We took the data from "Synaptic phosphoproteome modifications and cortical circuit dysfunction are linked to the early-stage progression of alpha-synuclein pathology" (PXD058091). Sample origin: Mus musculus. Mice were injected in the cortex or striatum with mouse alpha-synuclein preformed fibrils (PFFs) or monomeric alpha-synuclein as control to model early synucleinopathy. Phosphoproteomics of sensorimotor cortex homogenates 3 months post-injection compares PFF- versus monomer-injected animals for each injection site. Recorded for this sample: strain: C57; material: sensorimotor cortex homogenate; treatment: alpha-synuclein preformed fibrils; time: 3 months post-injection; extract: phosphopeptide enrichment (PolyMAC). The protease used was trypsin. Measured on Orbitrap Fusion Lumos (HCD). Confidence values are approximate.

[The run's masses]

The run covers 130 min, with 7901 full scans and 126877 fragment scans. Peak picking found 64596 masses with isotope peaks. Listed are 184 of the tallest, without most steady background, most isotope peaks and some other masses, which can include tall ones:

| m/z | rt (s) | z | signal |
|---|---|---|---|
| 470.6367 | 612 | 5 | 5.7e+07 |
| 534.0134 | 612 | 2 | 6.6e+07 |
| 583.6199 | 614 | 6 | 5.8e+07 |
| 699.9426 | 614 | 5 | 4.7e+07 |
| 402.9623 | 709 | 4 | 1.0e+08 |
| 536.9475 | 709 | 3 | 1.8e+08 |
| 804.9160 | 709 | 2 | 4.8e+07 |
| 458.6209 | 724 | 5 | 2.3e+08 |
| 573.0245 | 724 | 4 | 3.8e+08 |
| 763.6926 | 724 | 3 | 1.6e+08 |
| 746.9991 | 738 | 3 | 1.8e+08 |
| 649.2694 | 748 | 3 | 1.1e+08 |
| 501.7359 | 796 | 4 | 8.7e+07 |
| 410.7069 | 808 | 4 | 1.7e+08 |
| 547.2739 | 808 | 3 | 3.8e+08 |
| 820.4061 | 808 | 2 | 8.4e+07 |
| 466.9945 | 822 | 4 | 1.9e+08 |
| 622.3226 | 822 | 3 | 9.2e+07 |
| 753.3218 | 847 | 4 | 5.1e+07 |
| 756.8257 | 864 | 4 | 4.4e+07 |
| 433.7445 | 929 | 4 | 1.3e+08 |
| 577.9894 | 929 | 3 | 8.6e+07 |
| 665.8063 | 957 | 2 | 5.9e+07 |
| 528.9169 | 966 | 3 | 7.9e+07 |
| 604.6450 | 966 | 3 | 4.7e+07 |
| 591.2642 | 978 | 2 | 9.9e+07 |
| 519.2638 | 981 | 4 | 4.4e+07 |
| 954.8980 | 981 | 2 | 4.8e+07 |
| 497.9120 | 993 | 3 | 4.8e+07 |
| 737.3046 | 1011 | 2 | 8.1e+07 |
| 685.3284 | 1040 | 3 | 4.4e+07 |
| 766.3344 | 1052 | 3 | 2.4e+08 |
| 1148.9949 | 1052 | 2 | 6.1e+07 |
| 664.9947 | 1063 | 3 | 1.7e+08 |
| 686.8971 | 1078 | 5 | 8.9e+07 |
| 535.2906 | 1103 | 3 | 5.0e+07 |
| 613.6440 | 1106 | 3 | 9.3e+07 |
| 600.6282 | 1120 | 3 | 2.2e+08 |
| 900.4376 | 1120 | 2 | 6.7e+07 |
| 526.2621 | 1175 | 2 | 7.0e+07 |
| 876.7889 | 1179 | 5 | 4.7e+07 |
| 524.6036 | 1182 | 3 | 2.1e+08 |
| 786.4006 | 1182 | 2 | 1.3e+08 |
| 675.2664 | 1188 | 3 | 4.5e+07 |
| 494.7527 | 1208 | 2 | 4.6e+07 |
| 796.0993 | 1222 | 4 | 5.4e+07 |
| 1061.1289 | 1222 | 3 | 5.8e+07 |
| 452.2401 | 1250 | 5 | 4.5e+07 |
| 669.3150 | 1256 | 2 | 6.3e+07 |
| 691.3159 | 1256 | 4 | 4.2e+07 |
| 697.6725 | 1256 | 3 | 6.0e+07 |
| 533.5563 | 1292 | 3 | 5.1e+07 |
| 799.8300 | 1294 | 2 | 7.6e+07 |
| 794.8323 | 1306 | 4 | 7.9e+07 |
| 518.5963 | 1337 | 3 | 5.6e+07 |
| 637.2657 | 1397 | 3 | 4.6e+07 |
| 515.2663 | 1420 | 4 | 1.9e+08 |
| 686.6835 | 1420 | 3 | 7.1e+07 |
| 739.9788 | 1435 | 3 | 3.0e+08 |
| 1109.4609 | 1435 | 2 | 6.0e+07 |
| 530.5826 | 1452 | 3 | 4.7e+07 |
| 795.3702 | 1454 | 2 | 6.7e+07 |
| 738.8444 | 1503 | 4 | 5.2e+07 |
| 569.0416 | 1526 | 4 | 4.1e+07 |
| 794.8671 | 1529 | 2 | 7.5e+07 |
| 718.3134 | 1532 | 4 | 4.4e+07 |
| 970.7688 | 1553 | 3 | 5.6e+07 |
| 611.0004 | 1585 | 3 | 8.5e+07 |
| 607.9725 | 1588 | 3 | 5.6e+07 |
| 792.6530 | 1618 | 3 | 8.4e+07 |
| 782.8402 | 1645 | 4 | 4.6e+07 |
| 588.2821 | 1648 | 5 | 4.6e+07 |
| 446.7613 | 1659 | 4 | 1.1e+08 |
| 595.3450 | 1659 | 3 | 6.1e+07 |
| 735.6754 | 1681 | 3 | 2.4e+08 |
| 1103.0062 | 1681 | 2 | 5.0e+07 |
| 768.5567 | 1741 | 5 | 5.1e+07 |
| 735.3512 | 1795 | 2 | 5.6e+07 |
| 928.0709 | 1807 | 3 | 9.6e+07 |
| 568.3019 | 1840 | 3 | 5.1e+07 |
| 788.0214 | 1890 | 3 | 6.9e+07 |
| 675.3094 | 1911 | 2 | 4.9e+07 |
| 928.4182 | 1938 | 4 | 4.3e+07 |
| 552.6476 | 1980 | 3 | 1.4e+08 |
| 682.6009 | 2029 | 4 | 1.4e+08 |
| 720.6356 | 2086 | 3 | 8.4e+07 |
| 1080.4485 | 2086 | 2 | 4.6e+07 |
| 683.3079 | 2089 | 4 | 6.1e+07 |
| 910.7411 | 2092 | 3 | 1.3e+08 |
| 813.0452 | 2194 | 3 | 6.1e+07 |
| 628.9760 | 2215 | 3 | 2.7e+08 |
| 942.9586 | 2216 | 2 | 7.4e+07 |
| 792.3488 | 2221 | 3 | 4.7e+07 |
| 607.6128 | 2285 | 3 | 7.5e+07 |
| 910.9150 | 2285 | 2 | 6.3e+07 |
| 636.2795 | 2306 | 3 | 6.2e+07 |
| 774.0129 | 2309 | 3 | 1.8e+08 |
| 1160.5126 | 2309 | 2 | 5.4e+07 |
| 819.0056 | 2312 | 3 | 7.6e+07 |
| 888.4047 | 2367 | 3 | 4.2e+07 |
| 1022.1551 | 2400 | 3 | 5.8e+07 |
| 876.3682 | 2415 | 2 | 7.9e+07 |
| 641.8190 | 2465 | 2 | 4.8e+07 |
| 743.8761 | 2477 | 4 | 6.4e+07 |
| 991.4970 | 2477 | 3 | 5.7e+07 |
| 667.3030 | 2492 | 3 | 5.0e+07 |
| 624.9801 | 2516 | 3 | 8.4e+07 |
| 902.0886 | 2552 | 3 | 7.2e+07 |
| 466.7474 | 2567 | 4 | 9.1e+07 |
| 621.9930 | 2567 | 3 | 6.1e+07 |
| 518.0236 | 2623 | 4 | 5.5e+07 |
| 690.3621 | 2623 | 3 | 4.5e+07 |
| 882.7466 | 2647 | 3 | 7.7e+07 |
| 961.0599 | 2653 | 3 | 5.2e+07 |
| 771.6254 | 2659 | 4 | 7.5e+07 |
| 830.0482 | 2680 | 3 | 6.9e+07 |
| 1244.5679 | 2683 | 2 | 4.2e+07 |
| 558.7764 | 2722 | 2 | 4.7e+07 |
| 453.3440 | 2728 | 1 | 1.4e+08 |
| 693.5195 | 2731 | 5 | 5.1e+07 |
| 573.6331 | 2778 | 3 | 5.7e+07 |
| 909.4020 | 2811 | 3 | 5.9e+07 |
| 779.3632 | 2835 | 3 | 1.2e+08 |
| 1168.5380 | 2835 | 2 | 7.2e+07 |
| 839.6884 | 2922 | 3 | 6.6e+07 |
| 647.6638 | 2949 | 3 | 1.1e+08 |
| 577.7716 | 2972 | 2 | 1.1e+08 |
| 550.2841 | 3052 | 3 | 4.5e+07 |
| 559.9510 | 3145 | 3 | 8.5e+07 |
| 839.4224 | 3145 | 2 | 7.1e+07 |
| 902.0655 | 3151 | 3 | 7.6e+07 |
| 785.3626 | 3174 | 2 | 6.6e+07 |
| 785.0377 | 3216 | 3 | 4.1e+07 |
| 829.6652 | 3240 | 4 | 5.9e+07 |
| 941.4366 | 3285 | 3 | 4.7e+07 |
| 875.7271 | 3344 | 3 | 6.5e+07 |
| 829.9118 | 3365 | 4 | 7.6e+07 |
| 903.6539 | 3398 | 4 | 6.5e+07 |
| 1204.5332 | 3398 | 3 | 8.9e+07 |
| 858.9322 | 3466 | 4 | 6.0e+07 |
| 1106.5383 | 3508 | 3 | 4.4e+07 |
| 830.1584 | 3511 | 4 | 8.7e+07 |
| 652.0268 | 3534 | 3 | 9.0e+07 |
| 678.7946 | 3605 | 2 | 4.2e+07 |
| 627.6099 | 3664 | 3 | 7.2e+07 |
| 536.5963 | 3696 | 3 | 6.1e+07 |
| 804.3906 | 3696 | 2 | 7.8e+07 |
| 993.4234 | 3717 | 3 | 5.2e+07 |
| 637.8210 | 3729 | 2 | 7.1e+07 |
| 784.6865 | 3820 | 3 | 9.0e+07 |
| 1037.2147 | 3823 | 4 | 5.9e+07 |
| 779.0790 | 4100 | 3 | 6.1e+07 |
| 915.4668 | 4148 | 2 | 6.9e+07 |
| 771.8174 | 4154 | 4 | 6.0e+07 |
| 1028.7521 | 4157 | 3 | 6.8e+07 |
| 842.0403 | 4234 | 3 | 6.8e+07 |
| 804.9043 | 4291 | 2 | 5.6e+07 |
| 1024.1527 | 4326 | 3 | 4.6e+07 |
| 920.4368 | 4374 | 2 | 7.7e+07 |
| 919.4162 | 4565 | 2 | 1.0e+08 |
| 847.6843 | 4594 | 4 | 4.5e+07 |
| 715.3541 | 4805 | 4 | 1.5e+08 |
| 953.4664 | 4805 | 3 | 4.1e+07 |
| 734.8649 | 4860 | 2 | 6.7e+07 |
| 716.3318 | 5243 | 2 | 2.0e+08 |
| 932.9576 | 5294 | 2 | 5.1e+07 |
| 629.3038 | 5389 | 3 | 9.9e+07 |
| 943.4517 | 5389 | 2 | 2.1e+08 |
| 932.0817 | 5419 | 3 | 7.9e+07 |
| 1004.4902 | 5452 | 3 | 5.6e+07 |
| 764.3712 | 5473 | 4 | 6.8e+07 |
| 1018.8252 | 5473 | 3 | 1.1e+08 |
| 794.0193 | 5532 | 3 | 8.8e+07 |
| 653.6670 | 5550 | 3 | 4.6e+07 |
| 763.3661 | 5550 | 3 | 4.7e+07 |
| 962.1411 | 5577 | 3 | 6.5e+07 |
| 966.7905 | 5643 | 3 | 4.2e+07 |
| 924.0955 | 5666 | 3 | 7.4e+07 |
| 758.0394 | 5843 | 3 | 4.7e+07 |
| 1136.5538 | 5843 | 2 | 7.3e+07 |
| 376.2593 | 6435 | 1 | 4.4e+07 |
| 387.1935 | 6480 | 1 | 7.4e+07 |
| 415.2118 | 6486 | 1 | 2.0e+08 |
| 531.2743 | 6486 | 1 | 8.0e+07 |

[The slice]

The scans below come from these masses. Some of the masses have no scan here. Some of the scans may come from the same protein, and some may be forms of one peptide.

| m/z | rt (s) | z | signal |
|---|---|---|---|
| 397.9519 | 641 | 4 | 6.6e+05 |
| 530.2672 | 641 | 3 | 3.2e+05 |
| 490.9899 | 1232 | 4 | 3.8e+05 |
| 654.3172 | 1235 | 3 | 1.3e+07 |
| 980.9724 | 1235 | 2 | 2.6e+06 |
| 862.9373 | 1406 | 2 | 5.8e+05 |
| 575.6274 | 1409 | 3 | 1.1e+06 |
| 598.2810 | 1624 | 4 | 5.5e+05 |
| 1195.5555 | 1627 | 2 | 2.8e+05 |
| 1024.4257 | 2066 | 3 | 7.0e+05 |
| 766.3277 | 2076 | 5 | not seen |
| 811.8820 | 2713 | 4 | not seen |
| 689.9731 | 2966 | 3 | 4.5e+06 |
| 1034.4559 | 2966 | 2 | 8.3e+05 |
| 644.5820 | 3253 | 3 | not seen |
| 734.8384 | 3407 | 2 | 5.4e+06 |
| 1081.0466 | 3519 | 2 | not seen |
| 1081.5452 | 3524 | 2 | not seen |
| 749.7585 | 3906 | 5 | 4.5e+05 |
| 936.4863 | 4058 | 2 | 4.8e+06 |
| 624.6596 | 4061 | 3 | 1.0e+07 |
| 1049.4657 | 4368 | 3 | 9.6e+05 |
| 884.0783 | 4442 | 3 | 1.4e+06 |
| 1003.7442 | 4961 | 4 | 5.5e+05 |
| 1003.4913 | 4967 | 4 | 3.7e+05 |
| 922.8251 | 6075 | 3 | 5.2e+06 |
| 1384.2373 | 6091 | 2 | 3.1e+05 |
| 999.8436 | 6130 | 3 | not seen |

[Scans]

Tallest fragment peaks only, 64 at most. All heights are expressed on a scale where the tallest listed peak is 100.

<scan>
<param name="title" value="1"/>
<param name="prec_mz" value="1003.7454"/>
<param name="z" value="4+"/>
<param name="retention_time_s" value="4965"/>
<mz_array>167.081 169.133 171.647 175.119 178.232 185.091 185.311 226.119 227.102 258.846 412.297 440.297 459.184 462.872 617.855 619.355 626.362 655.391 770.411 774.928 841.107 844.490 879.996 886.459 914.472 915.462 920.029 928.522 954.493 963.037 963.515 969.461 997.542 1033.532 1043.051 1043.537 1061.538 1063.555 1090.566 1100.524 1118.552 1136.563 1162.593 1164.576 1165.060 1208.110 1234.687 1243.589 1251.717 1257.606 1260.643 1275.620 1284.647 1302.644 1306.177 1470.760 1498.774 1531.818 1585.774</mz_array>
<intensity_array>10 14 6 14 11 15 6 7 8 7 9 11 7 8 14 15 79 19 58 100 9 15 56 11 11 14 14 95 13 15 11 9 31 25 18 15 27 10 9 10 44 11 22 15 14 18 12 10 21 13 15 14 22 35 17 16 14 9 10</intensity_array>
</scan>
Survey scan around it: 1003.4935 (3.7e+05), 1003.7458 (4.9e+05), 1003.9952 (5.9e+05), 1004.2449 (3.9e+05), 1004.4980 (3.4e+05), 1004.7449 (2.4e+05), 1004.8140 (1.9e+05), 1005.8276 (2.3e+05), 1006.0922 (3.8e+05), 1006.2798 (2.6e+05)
Peak annotations: 175.119 is y1, 844.490 is y8, 1251.717 is y12, 626.362 is y12^2+, 774.928 is y15^2+, 879.996 is y17^2+, 928.522 is y18^2+, 619.355 is y18^3+, 440.297 is b4, 655.391 is b6, 1234.687 is y12-17, 617.855 is y12-17^2+, 1531.818 is y15-17, 963.037 is y19-98^2+, 1043.051 is y20-98^2+, 1208.110 is y24-98^2+, 1306.177 is y26-98^2+, 1043.537 is b10-17, 167.081 is int(PS-18), 185.091 is int(PS), 227.102 is int(EP)
Putative peptide: RGLLSQNGSFGPSPVSGGEC[Carbamidomethyl]S[Phospho]PPLPAEPPGRPLSATLSR with an M+2 precursor - fairly high
Protein: Transport and Golgi organization protein 1 homolog (Mia3, Q8BI84)

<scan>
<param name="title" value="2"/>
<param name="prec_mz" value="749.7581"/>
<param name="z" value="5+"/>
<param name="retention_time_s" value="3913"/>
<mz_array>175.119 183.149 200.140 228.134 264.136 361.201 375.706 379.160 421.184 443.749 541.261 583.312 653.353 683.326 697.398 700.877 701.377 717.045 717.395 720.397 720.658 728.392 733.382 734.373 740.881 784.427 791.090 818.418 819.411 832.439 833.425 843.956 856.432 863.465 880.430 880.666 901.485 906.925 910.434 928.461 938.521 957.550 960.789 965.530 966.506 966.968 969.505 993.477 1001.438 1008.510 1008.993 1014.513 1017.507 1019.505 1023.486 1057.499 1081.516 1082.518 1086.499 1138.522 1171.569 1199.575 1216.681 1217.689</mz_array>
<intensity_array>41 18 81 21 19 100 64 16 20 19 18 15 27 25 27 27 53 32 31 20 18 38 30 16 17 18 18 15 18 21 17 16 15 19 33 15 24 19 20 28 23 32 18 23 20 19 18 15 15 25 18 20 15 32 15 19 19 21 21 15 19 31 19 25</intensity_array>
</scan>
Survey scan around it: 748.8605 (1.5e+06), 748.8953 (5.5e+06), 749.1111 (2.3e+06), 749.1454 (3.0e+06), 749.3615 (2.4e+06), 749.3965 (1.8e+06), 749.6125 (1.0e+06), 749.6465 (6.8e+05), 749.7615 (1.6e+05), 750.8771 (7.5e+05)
Peak annotations: 175.119 is y1, 361.201 is y2, 832.439 is y7, 969.505 is y8, 228.134 is b2, 700.877 is y12-98^2+, 1014.513 is y17-98^2+, 1057.499 is b18-18^2+, 200.140 is a2, 701.377 is y12-98^2+ isotope
Putative peptide: NLYNTMKPSNLDNLHYNVNS[Phospho]PKHHAATLDWR with an M+1 precursor - low
Protein: Protein shisa-7 (Shisa7, Q8C3Q5), if the peptide is right

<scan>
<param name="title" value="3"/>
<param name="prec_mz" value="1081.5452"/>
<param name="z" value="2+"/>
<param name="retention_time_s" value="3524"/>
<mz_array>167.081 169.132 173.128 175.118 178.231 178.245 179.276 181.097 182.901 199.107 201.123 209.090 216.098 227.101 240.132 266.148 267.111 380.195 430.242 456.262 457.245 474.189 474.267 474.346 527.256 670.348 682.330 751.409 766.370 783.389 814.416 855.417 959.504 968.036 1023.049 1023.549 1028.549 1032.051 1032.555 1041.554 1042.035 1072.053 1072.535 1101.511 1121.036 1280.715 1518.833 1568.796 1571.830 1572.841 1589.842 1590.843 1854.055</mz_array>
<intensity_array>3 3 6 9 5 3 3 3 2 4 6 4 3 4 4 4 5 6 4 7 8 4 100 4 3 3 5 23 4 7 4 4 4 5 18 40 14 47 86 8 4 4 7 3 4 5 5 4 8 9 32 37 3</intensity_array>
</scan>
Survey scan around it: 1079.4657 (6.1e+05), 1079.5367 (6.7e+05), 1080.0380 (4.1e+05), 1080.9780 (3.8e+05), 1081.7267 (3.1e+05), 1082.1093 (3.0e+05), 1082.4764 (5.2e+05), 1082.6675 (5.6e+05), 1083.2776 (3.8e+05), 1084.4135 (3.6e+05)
Peak annotations: 175.118 is y1, 474.267 is y4, 783.389 is y7, 751.409 is y14^2+, 267.111 is b2, 380.195 is b3, 456.262 is y4-18, 457.245 is y4-17, 766.370 is y7-17, 1280.715 is b12-98, 1589.842 is b15-98, 1032.051 is precursor-98^2+, 1072.053 is precursor-18^2+, 1072.535 is precursor-17^2+, 181.097 is int(PT-18), 199.107 is int(PT), 1032.555 is precursor-98^2+ isotope, 1590.843 is b15-98 isotope
Putative peptide: EHLLS[Phospho]PPRSPALPPDPTTR with an M+1 precursor - fairly high / EHLLSPPRS[Phospho]PALPPDPTTR with an M+1 precursor - very low
Positional isomers that this scan does not fully resolve.
Protein: Protein shisa-7 (Shisa7, Q8C3Q5)

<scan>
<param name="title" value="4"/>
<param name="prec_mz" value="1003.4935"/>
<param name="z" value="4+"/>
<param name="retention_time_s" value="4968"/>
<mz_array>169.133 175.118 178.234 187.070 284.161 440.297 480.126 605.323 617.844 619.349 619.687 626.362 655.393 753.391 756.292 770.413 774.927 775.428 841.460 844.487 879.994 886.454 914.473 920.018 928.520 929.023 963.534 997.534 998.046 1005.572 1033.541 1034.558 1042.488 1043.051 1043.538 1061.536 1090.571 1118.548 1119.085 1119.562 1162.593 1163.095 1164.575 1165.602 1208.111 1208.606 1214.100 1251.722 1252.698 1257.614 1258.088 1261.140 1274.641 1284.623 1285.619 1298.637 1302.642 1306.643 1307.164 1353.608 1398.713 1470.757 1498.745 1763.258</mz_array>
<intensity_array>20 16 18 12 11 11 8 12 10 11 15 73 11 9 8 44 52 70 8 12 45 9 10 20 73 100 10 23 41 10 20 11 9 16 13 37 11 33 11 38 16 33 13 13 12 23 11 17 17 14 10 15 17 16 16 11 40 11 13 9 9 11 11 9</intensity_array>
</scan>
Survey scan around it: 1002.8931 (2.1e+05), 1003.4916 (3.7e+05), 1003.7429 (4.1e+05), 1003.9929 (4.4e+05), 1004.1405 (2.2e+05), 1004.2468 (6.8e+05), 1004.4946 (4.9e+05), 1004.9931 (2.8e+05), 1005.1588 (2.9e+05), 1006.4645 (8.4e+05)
Peak annotations: 175.118 is y1, 844.487 is y8, 1251.722 is y12, 626.362 is y12^2+, 774.927 is y15^2+, 879.994 is y17^2+, 928.520 is y18^2+, 619.349 is y18^3+, 1306.643 is y25^2+, 1285.619 is y38^3+, 440.297 is b4, 655.393 is b6, 770.413 is b7, 914.473 is b9, 1061.536 is b10, 1118.548 is b11, 1302.642 is b13, 1498.745 is b15, 617.844 is y12-17^2+, 920.018 is y18-17^2+, 963.534 is y19-17^2+, 1043.051 is y20-18^2+, 1208.111 is y24-98^2+, 753.391 is b7-17, 1284.623 is b13-18, 1033.541 is a10, 1274.641 is a13, 187.070 is int(GE), 284.161 is int(SPV), 619.687 is y18^3+ isotope, 775.428 is y15^2+ isotope, 929.023 is y18^2+ isotope, 1119.562 is b11 isotope, 1208.606 is y24-98^2+ isotope
Putative peptide: RGLLSQN[Deamidated]GSFGPSPVS[Phospho]GGEC[Carbamidomethyl]SPPLPAEPPGRPLSATLSR - fairly high
Protein: Transport and Golgi organization protein 1 homolog (Mia3, Q8BI84)

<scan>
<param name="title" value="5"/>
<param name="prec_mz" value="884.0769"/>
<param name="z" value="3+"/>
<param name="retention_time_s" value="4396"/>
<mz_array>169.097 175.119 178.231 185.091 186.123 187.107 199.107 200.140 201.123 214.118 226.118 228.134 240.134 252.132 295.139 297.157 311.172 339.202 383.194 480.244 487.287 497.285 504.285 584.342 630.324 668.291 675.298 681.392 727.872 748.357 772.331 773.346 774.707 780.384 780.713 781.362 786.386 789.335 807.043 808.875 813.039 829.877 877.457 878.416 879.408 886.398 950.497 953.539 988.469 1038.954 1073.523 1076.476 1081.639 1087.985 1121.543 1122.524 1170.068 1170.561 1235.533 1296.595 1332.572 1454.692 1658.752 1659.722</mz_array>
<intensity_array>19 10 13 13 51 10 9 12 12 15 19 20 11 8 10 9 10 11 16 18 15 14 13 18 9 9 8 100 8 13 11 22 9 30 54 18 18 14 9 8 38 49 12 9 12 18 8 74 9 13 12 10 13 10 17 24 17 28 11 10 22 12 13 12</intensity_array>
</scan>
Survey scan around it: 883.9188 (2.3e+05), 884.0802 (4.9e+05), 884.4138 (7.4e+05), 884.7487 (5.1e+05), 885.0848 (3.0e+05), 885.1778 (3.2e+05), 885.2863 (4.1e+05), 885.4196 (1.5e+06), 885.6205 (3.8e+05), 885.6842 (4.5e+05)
Peak annotations: 487.287 is y5, 584.342 is y6, 681.392 is y7, 813.039 is y22^3+, 214.118 is b2, 311.172 is b3, 187.107 is y4-17^2+, 504.285 is y10-98^2+, 1121.543 is y21-98^2+, 1170.068 is y22-98^2+, 186.123 is a2, 252.132 is int(PPG), 383.194 is int(PGLD), 480.244 is int(PPGLD), 675.298 is int(PGLDEY), 1170.561 is y22-98^2+ isotope
Putative peptide: NVPPGLDEYNPFSDS[Phospho]RTPPPGSVK - low / NVPPGLDEYNPFSDSRT[Phospho]PPPGSVK - very low
Positional isomers that this scan does not fully resolve.
Protein: Secretory carrier-associated membrane protein 1 (Scamp1, Q8K021)

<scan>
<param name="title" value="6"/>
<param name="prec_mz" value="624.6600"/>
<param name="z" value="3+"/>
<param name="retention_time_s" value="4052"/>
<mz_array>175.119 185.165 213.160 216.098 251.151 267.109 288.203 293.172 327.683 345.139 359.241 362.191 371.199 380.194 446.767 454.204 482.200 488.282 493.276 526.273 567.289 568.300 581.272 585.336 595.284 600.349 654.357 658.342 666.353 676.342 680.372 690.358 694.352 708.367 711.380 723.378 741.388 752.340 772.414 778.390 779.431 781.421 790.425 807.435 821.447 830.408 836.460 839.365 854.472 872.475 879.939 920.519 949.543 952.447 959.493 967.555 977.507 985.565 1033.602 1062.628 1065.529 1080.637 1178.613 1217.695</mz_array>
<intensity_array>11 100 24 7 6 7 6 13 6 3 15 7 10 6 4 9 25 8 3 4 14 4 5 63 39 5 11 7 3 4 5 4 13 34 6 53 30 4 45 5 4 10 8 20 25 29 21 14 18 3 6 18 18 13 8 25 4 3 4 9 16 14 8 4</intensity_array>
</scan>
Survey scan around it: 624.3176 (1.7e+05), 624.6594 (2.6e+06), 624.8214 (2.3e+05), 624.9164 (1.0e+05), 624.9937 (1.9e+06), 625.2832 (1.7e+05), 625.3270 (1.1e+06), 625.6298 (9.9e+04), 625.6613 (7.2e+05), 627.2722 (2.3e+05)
Peak annotations: 175.119 is y1, 288.203 is y2, 359.241 is y3, 488.282 is y4, 585.336 is y5, 293.172 is y5^2+, 752.340 is y6, 839.365 is y7, 952.447 is y8, 1065.529 is y9, 1178.613 is y10, 658.342 is y11^2+, 830.408 is y14^2+, 879.939 is y15^2+, 213.160 is b2, 694.352 is b6, 807.435 is b7, 920.519 is b8, 1033.602 is b9, 654.357 is y6-98, 327.683 is y6-98^2+, 741.388 is y7-98, 371.199 is y7-98^2+, 854.472 is y8-98, 967.555 is y9-98, 1080.637 is y10-98, 1217.695 is y11-98, 781.421 is y14-98^2+, 676.342 is b6-18, 185.165 is a2, 666.353 is a6, 216.098 is int(SQ), 251.151 is int(HL), 267.109 is int(EH), 345.139 is int(SQE), 380.194 is int(EHL), 482.200 is int(SQEH), 493.276 is int(EHLL)
Putative peptide: LVSQEHLLLSS[Phospho]PEALR - high
Protein: Protein shisa-7 (Shisa7, Q8C3Q5)

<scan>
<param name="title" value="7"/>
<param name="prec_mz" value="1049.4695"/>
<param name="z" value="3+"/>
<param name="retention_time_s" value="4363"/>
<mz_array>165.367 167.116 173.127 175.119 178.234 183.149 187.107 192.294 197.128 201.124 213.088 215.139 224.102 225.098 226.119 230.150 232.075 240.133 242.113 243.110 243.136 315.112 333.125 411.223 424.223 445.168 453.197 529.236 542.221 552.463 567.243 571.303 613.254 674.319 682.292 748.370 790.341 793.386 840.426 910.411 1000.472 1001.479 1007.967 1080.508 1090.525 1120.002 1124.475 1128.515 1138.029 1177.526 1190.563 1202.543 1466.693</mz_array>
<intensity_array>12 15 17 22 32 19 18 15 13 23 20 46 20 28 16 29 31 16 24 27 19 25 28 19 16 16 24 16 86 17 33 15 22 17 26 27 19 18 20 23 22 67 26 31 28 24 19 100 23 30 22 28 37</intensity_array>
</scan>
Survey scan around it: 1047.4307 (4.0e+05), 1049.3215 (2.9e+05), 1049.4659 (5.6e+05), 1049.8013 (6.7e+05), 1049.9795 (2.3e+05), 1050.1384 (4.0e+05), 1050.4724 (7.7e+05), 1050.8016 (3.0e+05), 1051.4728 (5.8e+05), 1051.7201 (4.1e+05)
Peak annotations: 243.110 is y2, 445.168 is y4, 542.221 is y5, 613.254 is y6, 910.411 is y9, 1466.693 is y14, 232.075 is b2, 333.125 is b3, 793.386 is b7, 225.098 is y2-18, 682.292 is y7-18, 1128.515 is y22-98^2+, 315.112 is b3-18, 529.236 is b5-18, 453.197 is int(PPEE), 567.243 is int(PPEEN)
Putative peptide: AC[Carbamidomethyl]TLTVFPPEENPGS[Phospho]PSRESPLSAPSDHS - medium / AC[Carbamidomethyl]TLTVFPPEENPGSPSRES[Phospho]PLSAPSDHS - very low
Positional isomers that this scan does not fully resolve.
Protein: Kelch-like protein 9 (Klhl9, Q6ZPT1)

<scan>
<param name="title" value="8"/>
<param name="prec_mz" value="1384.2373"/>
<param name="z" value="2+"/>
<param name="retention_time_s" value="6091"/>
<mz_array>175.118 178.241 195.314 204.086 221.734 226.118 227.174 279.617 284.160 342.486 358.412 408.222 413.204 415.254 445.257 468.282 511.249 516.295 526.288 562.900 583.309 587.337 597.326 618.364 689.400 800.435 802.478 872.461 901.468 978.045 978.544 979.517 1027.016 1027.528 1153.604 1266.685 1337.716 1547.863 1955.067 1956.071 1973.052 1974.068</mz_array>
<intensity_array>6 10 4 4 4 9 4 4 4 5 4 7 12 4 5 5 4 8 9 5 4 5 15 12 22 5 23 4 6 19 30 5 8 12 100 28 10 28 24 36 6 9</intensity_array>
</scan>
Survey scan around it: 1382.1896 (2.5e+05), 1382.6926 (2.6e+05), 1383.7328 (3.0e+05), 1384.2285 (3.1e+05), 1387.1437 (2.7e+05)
Peak annotations: 175.118 is y1, 445.257 is y5, 516.295 is y6, 587.337 is y7, 800.435 is y10, 1153.604 is y14, 1266.685 is y15, 1337.716 is y16, 1547.863 is y18, 1027.016 is y23^2+, 1955.067 is y23-98, 978.045 is y23-98^2+, 413.204 is b4-18, 526.288 is b5-18, 597.326 is b6-18, 226.118 is int(PGA), 227.174 is int(LL), 415.254 is int(TSLL), 978.544 is y23-98^2+ isotope, 1956.071 is y23-98 isotope
Putative peptide: ETSLLAVPGALS[Phospho]PLAIPNAAAAAAAAAAGR with an M+1 precursor - fairly high
Protein: Polypyrimidine tract-binding protein 2 (Ptbp2, Q91Z31)

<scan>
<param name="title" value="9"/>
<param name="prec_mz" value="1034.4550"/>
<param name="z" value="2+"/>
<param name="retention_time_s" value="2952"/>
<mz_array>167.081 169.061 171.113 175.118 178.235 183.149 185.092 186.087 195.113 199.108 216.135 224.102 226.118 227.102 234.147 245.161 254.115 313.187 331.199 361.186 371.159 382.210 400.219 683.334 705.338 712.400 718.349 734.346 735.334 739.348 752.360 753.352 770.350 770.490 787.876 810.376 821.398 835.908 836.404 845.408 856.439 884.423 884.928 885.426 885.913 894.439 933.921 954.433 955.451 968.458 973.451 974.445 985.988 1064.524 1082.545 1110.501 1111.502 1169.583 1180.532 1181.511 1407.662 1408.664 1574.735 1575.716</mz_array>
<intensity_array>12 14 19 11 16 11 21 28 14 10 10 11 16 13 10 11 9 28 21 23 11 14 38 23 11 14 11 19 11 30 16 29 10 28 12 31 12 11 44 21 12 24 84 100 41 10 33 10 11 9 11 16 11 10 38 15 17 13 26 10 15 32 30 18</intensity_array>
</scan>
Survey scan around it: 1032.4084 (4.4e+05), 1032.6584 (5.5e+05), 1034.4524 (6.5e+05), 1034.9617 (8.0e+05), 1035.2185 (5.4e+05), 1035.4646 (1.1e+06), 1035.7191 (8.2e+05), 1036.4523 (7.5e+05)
Peak annotations: 175.118 is y1, 810.376 is y7, 973.451 is y8, 1110.501 is y9, 1407.662 is y12, 705.338 is y6-18, 835.908 is y15-98^2+, 884.423 is y16-98^2+, 1111.502 is y9 isotope
Putative peptide: AMPPPS[Phospho]PSLHYSTLSC[Carbamidomethyl]SR - fairly high
Protein: Protein shisa-7 (Shisa7, Q8C3Q5)

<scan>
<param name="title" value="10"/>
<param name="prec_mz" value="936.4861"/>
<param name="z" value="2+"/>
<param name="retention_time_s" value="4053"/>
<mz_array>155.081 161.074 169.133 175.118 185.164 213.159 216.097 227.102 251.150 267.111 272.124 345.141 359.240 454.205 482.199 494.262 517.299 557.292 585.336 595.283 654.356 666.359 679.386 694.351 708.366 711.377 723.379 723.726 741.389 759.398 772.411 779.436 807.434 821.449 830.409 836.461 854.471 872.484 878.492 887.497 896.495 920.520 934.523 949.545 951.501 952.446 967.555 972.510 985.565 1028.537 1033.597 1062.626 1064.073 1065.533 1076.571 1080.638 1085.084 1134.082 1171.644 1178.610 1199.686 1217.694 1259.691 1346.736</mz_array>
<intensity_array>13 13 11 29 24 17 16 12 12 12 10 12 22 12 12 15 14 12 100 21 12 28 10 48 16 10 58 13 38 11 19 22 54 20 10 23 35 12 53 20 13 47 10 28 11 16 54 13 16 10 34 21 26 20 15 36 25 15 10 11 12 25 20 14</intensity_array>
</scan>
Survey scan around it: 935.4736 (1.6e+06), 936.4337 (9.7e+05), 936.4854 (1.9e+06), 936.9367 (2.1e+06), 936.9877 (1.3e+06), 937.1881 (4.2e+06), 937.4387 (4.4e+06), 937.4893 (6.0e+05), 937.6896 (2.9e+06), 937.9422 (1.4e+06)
Same neutral mass as scan 6, in a different charge state and at about the same time. The peaks in common include scan 6's b9, y1, y3, y5, y8, y9, y10 and y14^2+.
Peak annotations: 175.118 is y1, 359.240 is y3, 585.336 is y5, 952.446 is y8, 1065.533 is y9, 1178.610 is y10, 830.409 is y14^2+, 213.159 is b2, 557.292 is b5, 694.351 is b6, 807.434 is b7, 920.520 is b8, 1033.597 is b9, 517.299 is b9^2+, 654.356 is y6-98, 741.389 is y7-98, 854.471 is y8-98, 967.555 is y9-98, 1080.638 is y10-98, 1217.694 is y11-98, 1346.736 is y12-98, 185.164 is a2, 666.359 is a6, 779.436 is a7, 887.497 is precursor-98^2+, 216.097 is int(SQ), 227.102 is int(PE), 251.150 is int(HL), 345.141 is int(SQE), 482.199 is int(SQEH)
Putative peptide: LVSQEHLLLSS[Phospho]PEALR - high
Protein: Protein shisa-7 (Shisa7, Q8C3Q5)

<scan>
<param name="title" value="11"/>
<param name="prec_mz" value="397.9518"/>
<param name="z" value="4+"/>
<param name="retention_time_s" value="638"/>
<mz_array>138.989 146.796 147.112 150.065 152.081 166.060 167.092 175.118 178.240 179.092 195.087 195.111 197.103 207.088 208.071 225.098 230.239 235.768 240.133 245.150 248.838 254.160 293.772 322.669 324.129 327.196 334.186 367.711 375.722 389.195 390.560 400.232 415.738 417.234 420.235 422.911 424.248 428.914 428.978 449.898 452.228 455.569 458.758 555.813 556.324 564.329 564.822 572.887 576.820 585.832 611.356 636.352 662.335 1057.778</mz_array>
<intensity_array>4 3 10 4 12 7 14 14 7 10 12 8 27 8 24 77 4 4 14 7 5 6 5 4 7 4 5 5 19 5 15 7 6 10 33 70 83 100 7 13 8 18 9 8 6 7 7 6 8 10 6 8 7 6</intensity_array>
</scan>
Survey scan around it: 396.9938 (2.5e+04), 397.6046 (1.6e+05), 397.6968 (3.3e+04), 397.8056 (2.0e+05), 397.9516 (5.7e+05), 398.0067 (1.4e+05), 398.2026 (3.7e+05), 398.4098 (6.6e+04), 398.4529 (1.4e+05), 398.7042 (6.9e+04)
Peak annotations: 175.118 is y1, 400.232 is y3, 327.196 is y5^2+, 375.722 is y6^2+, 424.248 is y7^2+, 455.569 is y11^3+, 225.098 is b2, 636.352 is y5-17, 415.738 is y7-17^2+, 458.758 is y8-98^2+, 207.088 is b2-18, 322.669 is b6-98^2+, 197.103 is a2
Putative peptide: SHPPRS[Phospho]PPPRPQR - high
Protein: Leucine-rich repeat and fibronectin type-III domain-containing protein 4 (Lrfn4, Q80XU8)

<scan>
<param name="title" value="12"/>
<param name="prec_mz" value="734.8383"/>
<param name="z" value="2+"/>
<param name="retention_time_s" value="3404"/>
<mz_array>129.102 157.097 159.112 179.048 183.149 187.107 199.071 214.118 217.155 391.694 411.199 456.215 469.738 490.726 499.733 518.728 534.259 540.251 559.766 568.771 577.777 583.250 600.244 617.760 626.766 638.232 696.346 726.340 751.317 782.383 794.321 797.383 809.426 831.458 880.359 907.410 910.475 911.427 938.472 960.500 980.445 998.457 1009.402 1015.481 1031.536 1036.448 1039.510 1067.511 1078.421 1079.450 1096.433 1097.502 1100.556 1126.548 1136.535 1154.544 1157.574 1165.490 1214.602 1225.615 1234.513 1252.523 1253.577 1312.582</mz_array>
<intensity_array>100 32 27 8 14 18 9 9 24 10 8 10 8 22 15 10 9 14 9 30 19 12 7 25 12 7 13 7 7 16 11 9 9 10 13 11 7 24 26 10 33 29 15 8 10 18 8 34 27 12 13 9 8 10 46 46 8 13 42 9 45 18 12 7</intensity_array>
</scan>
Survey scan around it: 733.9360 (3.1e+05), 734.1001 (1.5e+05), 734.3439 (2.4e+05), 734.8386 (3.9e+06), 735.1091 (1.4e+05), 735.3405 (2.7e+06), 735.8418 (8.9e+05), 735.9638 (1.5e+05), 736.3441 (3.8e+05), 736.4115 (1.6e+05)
Peak annotations: 217.155 is y2, 831.458 is y7, 960.500 is y8, 1031.536 is y9, 1312.582 is y12, 157.097 is b2, 214.118 is b3, 794.321 is b8, 907.410 is b9, 1036.448 is b10, 518.728 is b10^2+, 1165.490 is b11, 583.250 is b11^2+, 1252.523 is b12, 626.766 is b12^2+, 1100.556 is y10-98, 1157.574 is y11-98, 1214.602 is y12-98, 411.199 is b6-98, 696.346 is b8-98, 809.426 is b9-98, 938.472 is b10-98, 469.738 is b10-98^2+, 1067.511 is b11-98, 534.259 is b11-98^2+, 1154.544 is b12-98, 1234.513 is b12-18, 577.777 is b12-98^2+, 617.760 is b12-18^2+, 129.102 is a2, 159.112 is int(SV-28), 187.107 is int(SV)
Putative peptide: GVGGS[Phospho]AERLEESVV - high
Protein: Leucine-rich repeat and fibronectin type-III domain-containing protein 4 (Lrfn4, Q80XU8)

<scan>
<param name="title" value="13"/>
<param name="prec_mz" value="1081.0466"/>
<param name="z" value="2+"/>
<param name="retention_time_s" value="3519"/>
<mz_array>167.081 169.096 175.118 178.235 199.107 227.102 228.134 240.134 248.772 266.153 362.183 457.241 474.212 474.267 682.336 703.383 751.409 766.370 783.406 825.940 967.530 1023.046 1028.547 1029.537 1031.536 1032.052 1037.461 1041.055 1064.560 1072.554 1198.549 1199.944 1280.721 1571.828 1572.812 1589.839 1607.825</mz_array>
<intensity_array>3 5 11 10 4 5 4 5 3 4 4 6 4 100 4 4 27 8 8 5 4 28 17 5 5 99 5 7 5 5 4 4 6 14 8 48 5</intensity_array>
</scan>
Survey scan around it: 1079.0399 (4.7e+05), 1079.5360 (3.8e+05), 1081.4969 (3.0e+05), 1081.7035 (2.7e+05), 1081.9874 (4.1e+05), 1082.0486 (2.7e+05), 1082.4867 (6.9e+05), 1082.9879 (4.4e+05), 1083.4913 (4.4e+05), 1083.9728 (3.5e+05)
Peak annotations: 175.118 is y1, 474.267 is y4, 783.406 is y7, 967.530 is y9, 1064.560 is y10, 751.409 is y14^2+, 1572.812 is b14, 457.241 is y4-17, 766.370 is y7-17, 362.183 is b3-18, 1280.721 is b12-98, 1589.839 is b15-98, 1032.052 is precursor-98^2+, 169.096 is int(PA), 199.107 is int(PT)
Putative peptide: EHLLS[Phospho]PPRSPALPPDPTTR - fairly high / EHLLSPPRS[Phospho]PALPPDPTTR - very low
Positional isomers that this scan does not fully resolve.
Protein: Protein shisa-7 (Shisa7, Q8C3Q5)

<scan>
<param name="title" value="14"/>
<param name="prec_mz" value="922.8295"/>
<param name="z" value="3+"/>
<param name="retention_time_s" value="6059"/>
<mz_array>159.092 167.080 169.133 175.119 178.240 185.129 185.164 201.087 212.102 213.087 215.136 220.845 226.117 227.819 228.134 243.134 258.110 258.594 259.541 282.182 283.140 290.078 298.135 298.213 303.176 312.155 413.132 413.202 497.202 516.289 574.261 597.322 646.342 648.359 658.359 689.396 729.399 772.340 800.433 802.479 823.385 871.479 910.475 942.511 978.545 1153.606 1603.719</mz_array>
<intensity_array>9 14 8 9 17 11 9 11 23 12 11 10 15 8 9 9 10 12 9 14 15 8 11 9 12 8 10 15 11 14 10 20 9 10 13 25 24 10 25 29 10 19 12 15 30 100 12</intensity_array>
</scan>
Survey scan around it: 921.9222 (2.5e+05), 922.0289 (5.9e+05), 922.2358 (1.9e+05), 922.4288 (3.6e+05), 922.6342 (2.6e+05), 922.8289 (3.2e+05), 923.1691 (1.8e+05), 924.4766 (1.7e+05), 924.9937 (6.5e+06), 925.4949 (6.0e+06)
Peak annotations: 175.119 is y1, 303.176 is y3, 516.289 is y6, 658.359 is y8, 729.399 is y9, 800.433 is y10, 871.479 is y11, 942.511 is y12, 1153.606 is y14, 213.087 is b2-18, 413.202 is b4-18, 597.322 is b6-18, 226.117 is int(PGA), 282.182 is int(PLA), 283.140 is int(PNA), 298.213 is int(LLA)
Putative peptide: ETSLLAVPGALS[Phospho]PLAIPNAAAAAAAAAAGR - medium / ETS[Phospho]LLAVPGALSPLAIPNAAAAAAAAAAGR - very low / ET[Phospho]SLLAVPGALSPLAIPNAAAAAAAAAAGR - very low
Positional isomers that this scan does not fully resolve.
Protein: Polypyrimidine tract-binding protein 2 (Ptbp2, Q91Z31)

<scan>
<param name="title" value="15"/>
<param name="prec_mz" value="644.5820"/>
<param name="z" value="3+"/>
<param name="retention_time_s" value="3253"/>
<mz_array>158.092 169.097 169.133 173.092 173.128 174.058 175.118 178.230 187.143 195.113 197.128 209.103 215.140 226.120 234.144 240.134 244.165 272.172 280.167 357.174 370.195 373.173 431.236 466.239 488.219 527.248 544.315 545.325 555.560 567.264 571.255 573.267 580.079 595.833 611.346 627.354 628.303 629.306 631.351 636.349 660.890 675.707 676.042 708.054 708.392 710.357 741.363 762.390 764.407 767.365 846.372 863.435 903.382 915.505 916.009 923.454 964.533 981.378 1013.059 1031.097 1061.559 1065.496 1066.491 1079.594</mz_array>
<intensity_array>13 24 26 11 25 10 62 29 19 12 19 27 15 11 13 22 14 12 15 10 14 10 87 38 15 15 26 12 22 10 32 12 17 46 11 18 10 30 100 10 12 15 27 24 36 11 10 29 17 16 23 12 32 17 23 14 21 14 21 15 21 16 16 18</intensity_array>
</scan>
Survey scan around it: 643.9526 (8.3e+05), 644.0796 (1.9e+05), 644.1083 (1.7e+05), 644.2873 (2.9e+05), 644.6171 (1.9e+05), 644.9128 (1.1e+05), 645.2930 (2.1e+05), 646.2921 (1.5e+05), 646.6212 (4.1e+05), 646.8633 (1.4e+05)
Peak annotations: 175.118 is y1, 466.239 is y4, 629.306 is y5, 846.372 is y7, 903.382 is y8, 158.092 is y1-17
Putative peptide: S[Phospho]C[Carbamidomethyl]SLDLGDTGGC[Carbamidomethyl]YGYAR - low / SC[Carbamidomethyl]S[Phospho]LDLGDTGGC[Carbamidomethyl]YGYAR - very low / SC[Carbamidomethyl]SLDLGDT[Phospho]GGC[Carbamidomethyl]YGYAR - very low
Positional isomers that this scan does not fully resolve.
Protein: Leucine-rich repeat and fibronectin type-III domain-containing protein 4 (Lrfn4, Q80XU8)

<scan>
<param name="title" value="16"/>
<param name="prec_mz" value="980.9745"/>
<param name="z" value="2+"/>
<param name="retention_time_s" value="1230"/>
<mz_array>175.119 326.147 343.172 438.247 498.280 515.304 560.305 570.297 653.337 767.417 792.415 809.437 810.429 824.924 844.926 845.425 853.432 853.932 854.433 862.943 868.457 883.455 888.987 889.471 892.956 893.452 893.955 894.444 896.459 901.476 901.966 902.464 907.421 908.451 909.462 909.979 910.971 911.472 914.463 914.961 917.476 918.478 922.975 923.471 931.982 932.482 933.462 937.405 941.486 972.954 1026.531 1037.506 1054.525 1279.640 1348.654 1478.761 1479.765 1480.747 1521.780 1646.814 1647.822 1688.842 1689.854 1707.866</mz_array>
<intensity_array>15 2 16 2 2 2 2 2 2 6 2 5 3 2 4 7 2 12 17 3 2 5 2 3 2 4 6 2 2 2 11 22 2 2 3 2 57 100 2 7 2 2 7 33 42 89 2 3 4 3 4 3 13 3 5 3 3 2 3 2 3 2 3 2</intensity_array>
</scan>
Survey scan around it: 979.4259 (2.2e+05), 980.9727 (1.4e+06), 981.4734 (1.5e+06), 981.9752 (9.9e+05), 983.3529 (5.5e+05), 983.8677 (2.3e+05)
Peak annotations: 175.119 is y1, 515.304 is y4, 907.421 is y7, 343.172 is b3, 570.297 is b5, 868.457 is b8, 1054.525 is b10, 1279.640 is b12, 498.280 is y4-17, 809.437 is y7-98, 853.932 is y16-98^2+, 326.147 is b3-17, 438.247 is b4-18, 908.451 is b9-17, 1037.506 is b10-17, 1348.654 is b13-98, 1688.842 is b16-98, 844.926 is b16-98^2+, 1026.531 is a10, 931.982 is precursor-98^2+, 854.433 is y16-98^2+ isotope, 932.482 is precursor-98^2+ isotope, 1689.854 is b16-98 isotope
Putative peptide: RADLNQGIGEPQS[Phospho]PSRR - high
Protein: EF-hand domain-containing protein D2 (Efhd2, Q9D8Y0)

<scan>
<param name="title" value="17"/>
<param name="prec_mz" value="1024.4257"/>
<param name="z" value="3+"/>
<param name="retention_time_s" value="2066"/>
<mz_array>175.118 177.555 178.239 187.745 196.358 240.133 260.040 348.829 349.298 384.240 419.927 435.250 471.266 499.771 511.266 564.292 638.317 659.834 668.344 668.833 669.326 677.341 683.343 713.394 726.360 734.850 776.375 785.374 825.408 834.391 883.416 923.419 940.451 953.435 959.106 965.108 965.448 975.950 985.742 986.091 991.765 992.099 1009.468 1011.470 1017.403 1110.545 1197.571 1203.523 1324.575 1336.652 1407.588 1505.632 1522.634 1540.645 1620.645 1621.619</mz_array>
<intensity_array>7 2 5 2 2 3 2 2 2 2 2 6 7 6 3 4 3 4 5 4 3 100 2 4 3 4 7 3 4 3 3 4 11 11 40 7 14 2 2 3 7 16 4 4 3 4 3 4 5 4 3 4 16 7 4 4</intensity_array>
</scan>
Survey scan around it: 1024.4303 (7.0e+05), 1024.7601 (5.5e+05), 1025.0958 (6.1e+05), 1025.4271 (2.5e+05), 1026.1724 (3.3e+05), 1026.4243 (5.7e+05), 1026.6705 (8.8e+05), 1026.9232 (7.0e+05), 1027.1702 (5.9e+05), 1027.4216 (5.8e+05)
Peak annotations: 175.118 is y1, 471.266 is y5, 713.394 is y7, 435.250 is y8^2+, 499.771 is y9^2+, 564.292 is y10^2+, 677.341 is y12^2+, 734.850 is y13^2+, 511.266 is b5, 683.343 is b7, 940.451 is b10, 1110.545 is y10-17, 1336.652 is y12-17, 668.833 is y12-17^2+, 776.375 is y14-98^2+, 923.419 is b10-17, 1009.468 is b11-98, 1324.575 is b14-98, 991.765 is precursor-98^3+, 992.099 is precursor-98^3+ isotope
Putative peptide: RGPAETAAADS[Phospho]EADT[Phospho]DPEEERIEAGPAR - high
Protein: F-box only protein 31 (Fbxo31, Q3TQF0)

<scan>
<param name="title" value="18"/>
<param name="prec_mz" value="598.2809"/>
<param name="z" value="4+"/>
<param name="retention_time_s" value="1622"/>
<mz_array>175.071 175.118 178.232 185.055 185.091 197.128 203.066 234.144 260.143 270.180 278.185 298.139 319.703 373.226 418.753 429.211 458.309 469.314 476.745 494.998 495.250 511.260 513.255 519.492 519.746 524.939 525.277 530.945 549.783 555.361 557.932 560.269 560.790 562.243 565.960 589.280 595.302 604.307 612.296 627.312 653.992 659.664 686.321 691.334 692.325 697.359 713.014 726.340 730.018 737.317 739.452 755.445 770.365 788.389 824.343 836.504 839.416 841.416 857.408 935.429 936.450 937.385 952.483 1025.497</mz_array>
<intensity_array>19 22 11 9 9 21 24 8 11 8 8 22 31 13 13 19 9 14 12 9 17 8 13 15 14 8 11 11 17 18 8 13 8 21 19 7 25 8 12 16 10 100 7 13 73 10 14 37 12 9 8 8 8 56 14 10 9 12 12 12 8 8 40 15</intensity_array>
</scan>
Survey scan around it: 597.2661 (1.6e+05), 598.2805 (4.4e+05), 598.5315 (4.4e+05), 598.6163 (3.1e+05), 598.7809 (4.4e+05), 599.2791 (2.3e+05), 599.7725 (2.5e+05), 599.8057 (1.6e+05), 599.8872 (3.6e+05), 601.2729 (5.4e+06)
Peak annotations: 175.118 is y1, 604.307 is y5, 691.334 is y6, 788.389 is y7, 562.243 is y10^2+, 726.340 is y13^2+, 692.325 is y19^3+, 519.492 is y19^4+, 730.018 is y20^3+, 203.066 is b2, 857.408 is y8-98, 937.385 is y8-18, 429.211 is y8-98^2+, 1025.497 is y10-98, 513.255 is y10-98^2+, 185.055 is b2-18, 298.139 is b3-18, 175.071 is a2, 519.746 is y19^4+ isotope
Putative peptide: DSLPSGPREEAKPAS[Phospho]PSSVQDR - fairly high
Protein: Transport and Golgi organization protein 1 homolog (Mia3, Q8BI84)

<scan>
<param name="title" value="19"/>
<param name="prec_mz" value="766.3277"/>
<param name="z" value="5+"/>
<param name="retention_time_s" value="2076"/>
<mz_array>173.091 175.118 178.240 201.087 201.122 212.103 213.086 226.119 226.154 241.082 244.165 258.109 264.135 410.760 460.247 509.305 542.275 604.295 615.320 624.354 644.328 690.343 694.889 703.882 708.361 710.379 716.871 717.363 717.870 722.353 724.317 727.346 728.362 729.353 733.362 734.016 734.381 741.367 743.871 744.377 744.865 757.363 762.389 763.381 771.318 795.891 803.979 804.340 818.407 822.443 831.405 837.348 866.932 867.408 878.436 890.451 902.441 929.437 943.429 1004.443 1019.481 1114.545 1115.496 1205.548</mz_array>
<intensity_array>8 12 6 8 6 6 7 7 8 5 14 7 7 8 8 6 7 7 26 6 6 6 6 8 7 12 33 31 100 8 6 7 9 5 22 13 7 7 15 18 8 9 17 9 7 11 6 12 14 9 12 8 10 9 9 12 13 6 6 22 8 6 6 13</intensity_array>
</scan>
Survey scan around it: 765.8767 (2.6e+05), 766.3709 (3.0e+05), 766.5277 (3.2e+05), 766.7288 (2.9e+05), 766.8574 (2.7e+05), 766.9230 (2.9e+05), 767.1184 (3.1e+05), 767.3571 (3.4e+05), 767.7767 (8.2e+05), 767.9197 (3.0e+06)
Peak annotations: 175.118 is y1, 604.295 is y5, 741.367 is y6, 943.429 is y8, 803.979 is y22^3+, 615.320 is b6, 762.389 is b7, 890.451 is b8, 1019.481 is b9, 1205.548 is b11, 264.135 is b5-17^2+, 744.377 is b7-18, 743.871 is b14-98^2+
Putative peptide: RVNSSAFQEADIVS[Phospho]SKDSGHGDSEQGDSDHDVTNR with an M+1 precursor - very low / RVNSSAFQEADIVSS[Phospho]KDSGHGDSEQGDSDHDVTNR with an M+1 precursor - very low / RVNSSAFQEADIVSSKDS[Phospho]GHGDSEQGDSDHDVTNR with an M+1 precursor - very low / RVNSSAFQEADIVSSKDSGHGDS[Phospho]EQGDSDHDVTNR with an M+1 precursor - very low
Positional isomers that this scan does not fully resolve.
Protein: MKIAA1400 protein (Pcdh10, Q80TE2), if the peptide is right

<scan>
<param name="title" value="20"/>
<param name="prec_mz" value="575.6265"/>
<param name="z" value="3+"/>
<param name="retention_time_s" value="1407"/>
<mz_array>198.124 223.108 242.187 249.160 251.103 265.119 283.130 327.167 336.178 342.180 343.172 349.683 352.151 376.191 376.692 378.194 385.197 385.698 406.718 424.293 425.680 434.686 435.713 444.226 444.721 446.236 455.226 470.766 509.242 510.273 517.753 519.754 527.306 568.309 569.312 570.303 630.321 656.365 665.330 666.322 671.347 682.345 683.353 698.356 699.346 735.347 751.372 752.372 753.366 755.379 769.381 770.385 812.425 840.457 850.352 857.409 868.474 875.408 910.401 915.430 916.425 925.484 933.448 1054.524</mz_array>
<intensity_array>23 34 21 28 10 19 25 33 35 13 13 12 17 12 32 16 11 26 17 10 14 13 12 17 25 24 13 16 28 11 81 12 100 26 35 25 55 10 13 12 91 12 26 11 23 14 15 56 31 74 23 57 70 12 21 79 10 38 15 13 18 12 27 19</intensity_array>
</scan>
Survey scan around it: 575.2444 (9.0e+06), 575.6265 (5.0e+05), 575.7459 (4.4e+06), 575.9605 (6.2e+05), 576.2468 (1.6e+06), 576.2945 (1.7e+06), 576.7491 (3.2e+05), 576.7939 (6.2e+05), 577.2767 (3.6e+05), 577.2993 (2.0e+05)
Compared with scan 16, this peptide measures about 236.08 Da lighter. Recurring here: that scan's b3, b5, b8 and b10. Shifted by that mass: that scan's y7 to 671.347 (y6 here).
Peak annotations: 446.236 is y4, 671.347 is y6, 336.178 is y6^2+, 857.409 is y8, 343.172 is b3, 570.303 is b5, 698.356 is b6, 349.683 is b6^2+, 755.379 is b7, 378.194 is b7^2+, 868.474 is b8, 925.484 is b9, 1054.524 is b10, 342.180 is y3-17, 327.167 is y6-18^2+
Putative peptide: RADLNQGIGEPQSPSR - high
Protein: EF-hand domain-containing protein D2 (Efhd2, Q9D8Y0)

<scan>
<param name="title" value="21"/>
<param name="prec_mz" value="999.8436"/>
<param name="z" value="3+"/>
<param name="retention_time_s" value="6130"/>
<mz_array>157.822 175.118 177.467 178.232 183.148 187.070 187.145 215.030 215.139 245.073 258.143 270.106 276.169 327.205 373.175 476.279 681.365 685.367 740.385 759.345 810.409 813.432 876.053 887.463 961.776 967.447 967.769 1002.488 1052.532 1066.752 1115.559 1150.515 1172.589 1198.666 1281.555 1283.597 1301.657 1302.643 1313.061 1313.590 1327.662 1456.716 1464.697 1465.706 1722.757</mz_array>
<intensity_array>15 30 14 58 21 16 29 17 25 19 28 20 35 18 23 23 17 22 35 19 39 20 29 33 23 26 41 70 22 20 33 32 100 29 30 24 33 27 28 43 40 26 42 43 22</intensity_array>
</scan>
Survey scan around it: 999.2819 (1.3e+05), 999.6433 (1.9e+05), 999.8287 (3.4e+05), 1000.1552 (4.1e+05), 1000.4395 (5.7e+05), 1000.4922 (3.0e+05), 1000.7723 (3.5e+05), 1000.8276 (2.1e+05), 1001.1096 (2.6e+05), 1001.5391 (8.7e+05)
Peak annotations: 175.118 is y1, 276.169 is y2, 476.279 is y4, 740.385 is y6, 887.463 is y7, 1002.488 is y8, 1115.559 is y9, 1172.589 is y10, 1301.657 is y11, 1464.697 is y12, 215.139 is b2, 187.145 is a2, 1465.706 is y12 isotope
Putative peptide: TLSSSTKASIEIDSLYEGIDFYTSITR - fairly high
Protein: a variant or close relative of Heat shock cognate 71 kDa protein (Hspa8, P63017)

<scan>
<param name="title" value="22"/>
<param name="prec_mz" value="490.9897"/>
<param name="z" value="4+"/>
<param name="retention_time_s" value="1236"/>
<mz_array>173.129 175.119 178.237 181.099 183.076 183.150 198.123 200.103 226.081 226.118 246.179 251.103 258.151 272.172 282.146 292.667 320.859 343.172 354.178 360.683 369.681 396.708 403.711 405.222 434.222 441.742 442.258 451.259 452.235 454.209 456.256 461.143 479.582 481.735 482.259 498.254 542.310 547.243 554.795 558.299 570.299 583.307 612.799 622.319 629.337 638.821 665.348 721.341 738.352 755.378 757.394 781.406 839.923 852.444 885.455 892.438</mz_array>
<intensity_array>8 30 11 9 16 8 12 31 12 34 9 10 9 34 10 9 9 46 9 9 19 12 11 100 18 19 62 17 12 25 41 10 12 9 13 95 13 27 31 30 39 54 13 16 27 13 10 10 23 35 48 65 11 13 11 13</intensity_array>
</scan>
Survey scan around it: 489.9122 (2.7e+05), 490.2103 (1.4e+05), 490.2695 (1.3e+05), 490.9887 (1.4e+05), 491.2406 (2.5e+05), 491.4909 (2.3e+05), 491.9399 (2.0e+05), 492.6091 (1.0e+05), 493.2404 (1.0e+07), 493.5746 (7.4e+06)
Same neutral mass as scan 16, in a different charge state and at about the same time. Shared peaks include scan 16's b3, b5 and y1.
Peak annotations: 175.119 is y1, 454.209 is y7^2+, 547.243 is y9^2+, 343.172 is b3, 456.256 is b4, 570.299 is b5, 755.378 is b7, 292.667 is y5-98^2+, 405.222 is y7-98^2+, 498.254 is y9-98^2+, 554.795 is y10-98^2+, 583.307 is y11-98^2+, 738.352 is b7-17, 369.681 is b7-17^2+, 198.123 is int(PQ-28), 226.118 is int(PQ)
Putative peptide: RADLNQGIGEPQS[Phospho]PSRR - fairly high / RADLNQGIGEPQSPS[Phospho]RR - very low
Positional isomers that this scan does not fully resolve.
Protein: EF-hand domain-containing protein D2 (Efhd2, Q9D8Y0)

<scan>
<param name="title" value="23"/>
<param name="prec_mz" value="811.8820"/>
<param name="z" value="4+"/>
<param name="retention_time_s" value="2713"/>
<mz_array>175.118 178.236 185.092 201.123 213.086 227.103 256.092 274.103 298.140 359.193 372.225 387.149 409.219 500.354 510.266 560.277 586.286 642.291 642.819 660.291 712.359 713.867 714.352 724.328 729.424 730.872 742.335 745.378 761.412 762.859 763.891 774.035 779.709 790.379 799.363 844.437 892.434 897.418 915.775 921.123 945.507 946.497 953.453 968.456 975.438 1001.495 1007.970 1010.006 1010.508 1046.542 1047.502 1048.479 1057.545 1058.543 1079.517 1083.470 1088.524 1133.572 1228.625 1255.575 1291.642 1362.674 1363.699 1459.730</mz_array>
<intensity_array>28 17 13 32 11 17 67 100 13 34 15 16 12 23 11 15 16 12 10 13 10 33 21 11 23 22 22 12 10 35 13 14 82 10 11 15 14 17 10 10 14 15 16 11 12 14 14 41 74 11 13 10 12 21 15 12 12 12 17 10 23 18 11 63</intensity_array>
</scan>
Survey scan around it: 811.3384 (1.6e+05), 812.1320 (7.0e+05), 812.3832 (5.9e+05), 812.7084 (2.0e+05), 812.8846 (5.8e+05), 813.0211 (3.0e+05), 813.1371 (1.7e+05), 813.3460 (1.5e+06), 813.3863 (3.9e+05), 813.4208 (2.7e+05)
Peak annotations: 175.118 is y1, 500.354 is y4, 729.424 is y6, 1046.542 is y9, 1133.572 is y10, 1291.642 is y12, 1362.674 is y13, 1459.730 is y14, 1010.006 is y19^2+, 274.103 is b3, 790.379 is y15-17^2+, 1001.495 is y19-17^2+, 256.092 is b3-18, 387.149 is int(PSSD), 560.277 is int(PPVEH), 1010.508 is y19^2+ isotope
Putative peptide: ASDIPSSDAKSS[Phospho]PPVEHPAGTSTTDNDVIIR - low / ASDIPS[Phospho]SDAKSSPPVEHPAGTSTTDNDVIIR - very low / ASDIPSS[Phospho]DAKSSPPVEHPAGTSTTDNDVIIR - very low / ASDIPSSDAKS[Phospho]SPPVEHPAGTSTTDNDVIIR - very low
Positional isomers that this scan does not fully resolve.
Protein: Ankycorbin (Rai14, Q9EP71)

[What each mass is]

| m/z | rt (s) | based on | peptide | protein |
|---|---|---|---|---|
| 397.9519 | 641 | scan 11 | SHPPRS[Phospho]PPPRPQR | Lrfn4 |
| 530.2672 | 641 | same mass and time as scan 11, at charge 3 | SHPPRS[Phospho]PPPRPQR | Lrfn4 |
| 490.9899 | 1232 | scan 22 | RADLNQGIGEPQS[Phospho]PSRR (site uncertain) | Efhd2 |
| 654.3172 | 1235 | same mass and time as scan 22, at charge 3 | RADLNQGIGEPQS[Phospho]PSRR (site uncertain) | Efhd2 |
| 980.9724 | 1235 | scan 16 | RADLNQGIGEPQS[Phospho]PSRR | Efhd2 |
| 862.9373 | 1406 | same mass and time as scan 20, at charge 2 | RADLNQGIGEPQSPSR | Efhd2 |
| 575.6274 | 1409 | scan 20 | RADLNQGIGEPQSPSR | Efhd2 |
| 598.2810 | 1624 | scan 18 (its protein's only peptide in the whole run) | DSLPSGPREEAKPAS[Phospho]PSSVQDR | Mia3 (rests on one peptide) |
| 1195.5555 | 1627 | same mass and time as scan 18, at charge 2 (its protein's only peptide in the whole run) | DSLPSGPREEAKPAS[Phospho]PSSVQDR | Mia3 (rests on one peptide) |
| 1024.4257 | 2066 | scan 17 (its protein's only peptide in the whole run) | RGPAETAAADS[Phospho]EADT[Phospho]DPEEERIEAGPAR | Fbxo31 (rests on one peptide) |
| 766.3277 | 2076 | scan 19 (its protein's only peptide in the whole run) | RVNSSAFQEADIVS[Phospho]SKDSGHGDSEQGDSDHDVTNR with an M+1 precursor (only a guess) | Pcdh10, if the peptide is right (rests on one peptide) |
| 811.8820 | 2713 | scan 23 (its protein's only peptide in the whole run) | ASDIPSSDAKSS[Phospho]PPVEHPAGTSTTDNDVIIR (site uncertain) | Rai14 (rests on one peptide) |
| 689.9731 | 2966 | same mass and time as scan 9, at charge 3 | AMPPPS[Phospho]PSLHYSTLSC[Carbamidomethyl]SR | Shisa7 |
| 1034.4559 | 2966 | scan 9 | AMPPPS[Phospho]PSLHYSTLSC[Carbamidomethyl]SR | Shisa7 |
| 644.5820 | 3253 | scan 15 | S[Phospho]C[Carbamidomethyl]SLDLGDTGGC[Carbamidomethyl]YGYAR (site uncertain) | Lrfn4 |
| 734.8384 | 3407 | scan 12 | GVGGS[Phospho]AERLEESVV | Lrfn4 |
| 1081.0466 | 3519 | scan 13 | EHLLS[Phospho]PPRSPALPPDPTTR (site uncertain) | Shisa7 |
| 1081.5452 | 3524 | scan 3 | EHLLS[Phospho]PPRSPALPPDPTTR with an M+1 precursor (site uncertain) | Shisa7 |
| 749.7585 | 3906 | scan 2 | NLYNTMKPSNLDNLHYNVNS[Phospho]PKHHAATLDWR with an M+1 precursor (only a guess) | Shisa7, if the peptide is right |
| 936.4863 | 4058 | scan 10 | LVSQEHLLLSS[Phospho]PEALR | Shisa7 |
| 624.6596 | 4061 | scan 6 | LVSQEHLLLSS[Phospho]PEALR | Shisa7 |
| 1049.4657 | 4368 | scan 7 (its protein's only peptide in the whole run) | AC[Carbamidomethyl]TLTVFPPEENPGS[Phospho]PSRESPLSAPSDHS (site uncertain) | Klhl9 (rests on one peptide) |
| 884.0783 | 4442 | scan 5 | NVPPGLDEYNPFSDS[Phospho]RTPPPGSVK (site uncertain) | Scamp1 |
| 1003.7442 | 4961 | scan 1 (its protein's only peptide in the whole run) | RGLLSQNGSFGPSPVSGGEC[Carbamidomethyl]S[Phospho]PPLPAEPPGRPLSATLSR with an M+2 precursor | Mia3 (rests on one peptide) |
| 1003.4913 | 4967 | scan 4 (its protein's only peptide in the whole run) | RGLLSQN[Deamidated]GSFGPSPVS[Phospho]GGEC[Carbamidomethyl]SPPLPAEPPGRPLSATLSR | Mia3 (rests on one peptide) |
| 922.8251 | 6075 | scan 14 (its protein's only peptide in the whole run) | ETSLLAVPGALS[Phospho]PLAIPNAAAAAAAAAAGR (site uncertain) | Ptbp2 (rests on one peptide) |
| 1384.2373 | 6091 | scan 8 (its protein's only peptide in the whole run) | ETSLLAVPGALS[Phospho]PLAIPNAAAAAAAAAAGR with an M+1 precursor | Ptbp2 (rests on one peptide) |
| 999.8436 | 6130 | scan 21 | TLSSSTKASIEIDSLYEGIDFYTSITR | a variant or close relative of Hspa8 |

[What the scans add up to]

- Scans 1, 4 and 18: 2 peptides of Transport and Golgi organization protein 1 homolog (Mia3, Q8BI84). These scans cover residues 1685-1723 and 1901-1922 of its 1930 residues.
- Scans 3, 6, 9, 10 and 13: 3 peptides of Protein shisa-7 (Shisa7, Q8C3Q5). These scans cover residues 299-316, 428-443 and 447-465 of its 558 residues. Scan 2 may belong here too.
- Scans 11, 12 and 15: 3 peptides of Leucine-rich repeat and fibronectin type-III domain-containing protein 4 (Lrfn4, Q80XU8). These scans cover residues 570-599 and 623-636 of its 636 residues.
- Scans 16, 20 and 22: 2 peptides of EF-hand domain-containing protein D2 (Efhd2, Q9D8Y0). These scans cover residues 62-78 of its 240 residues.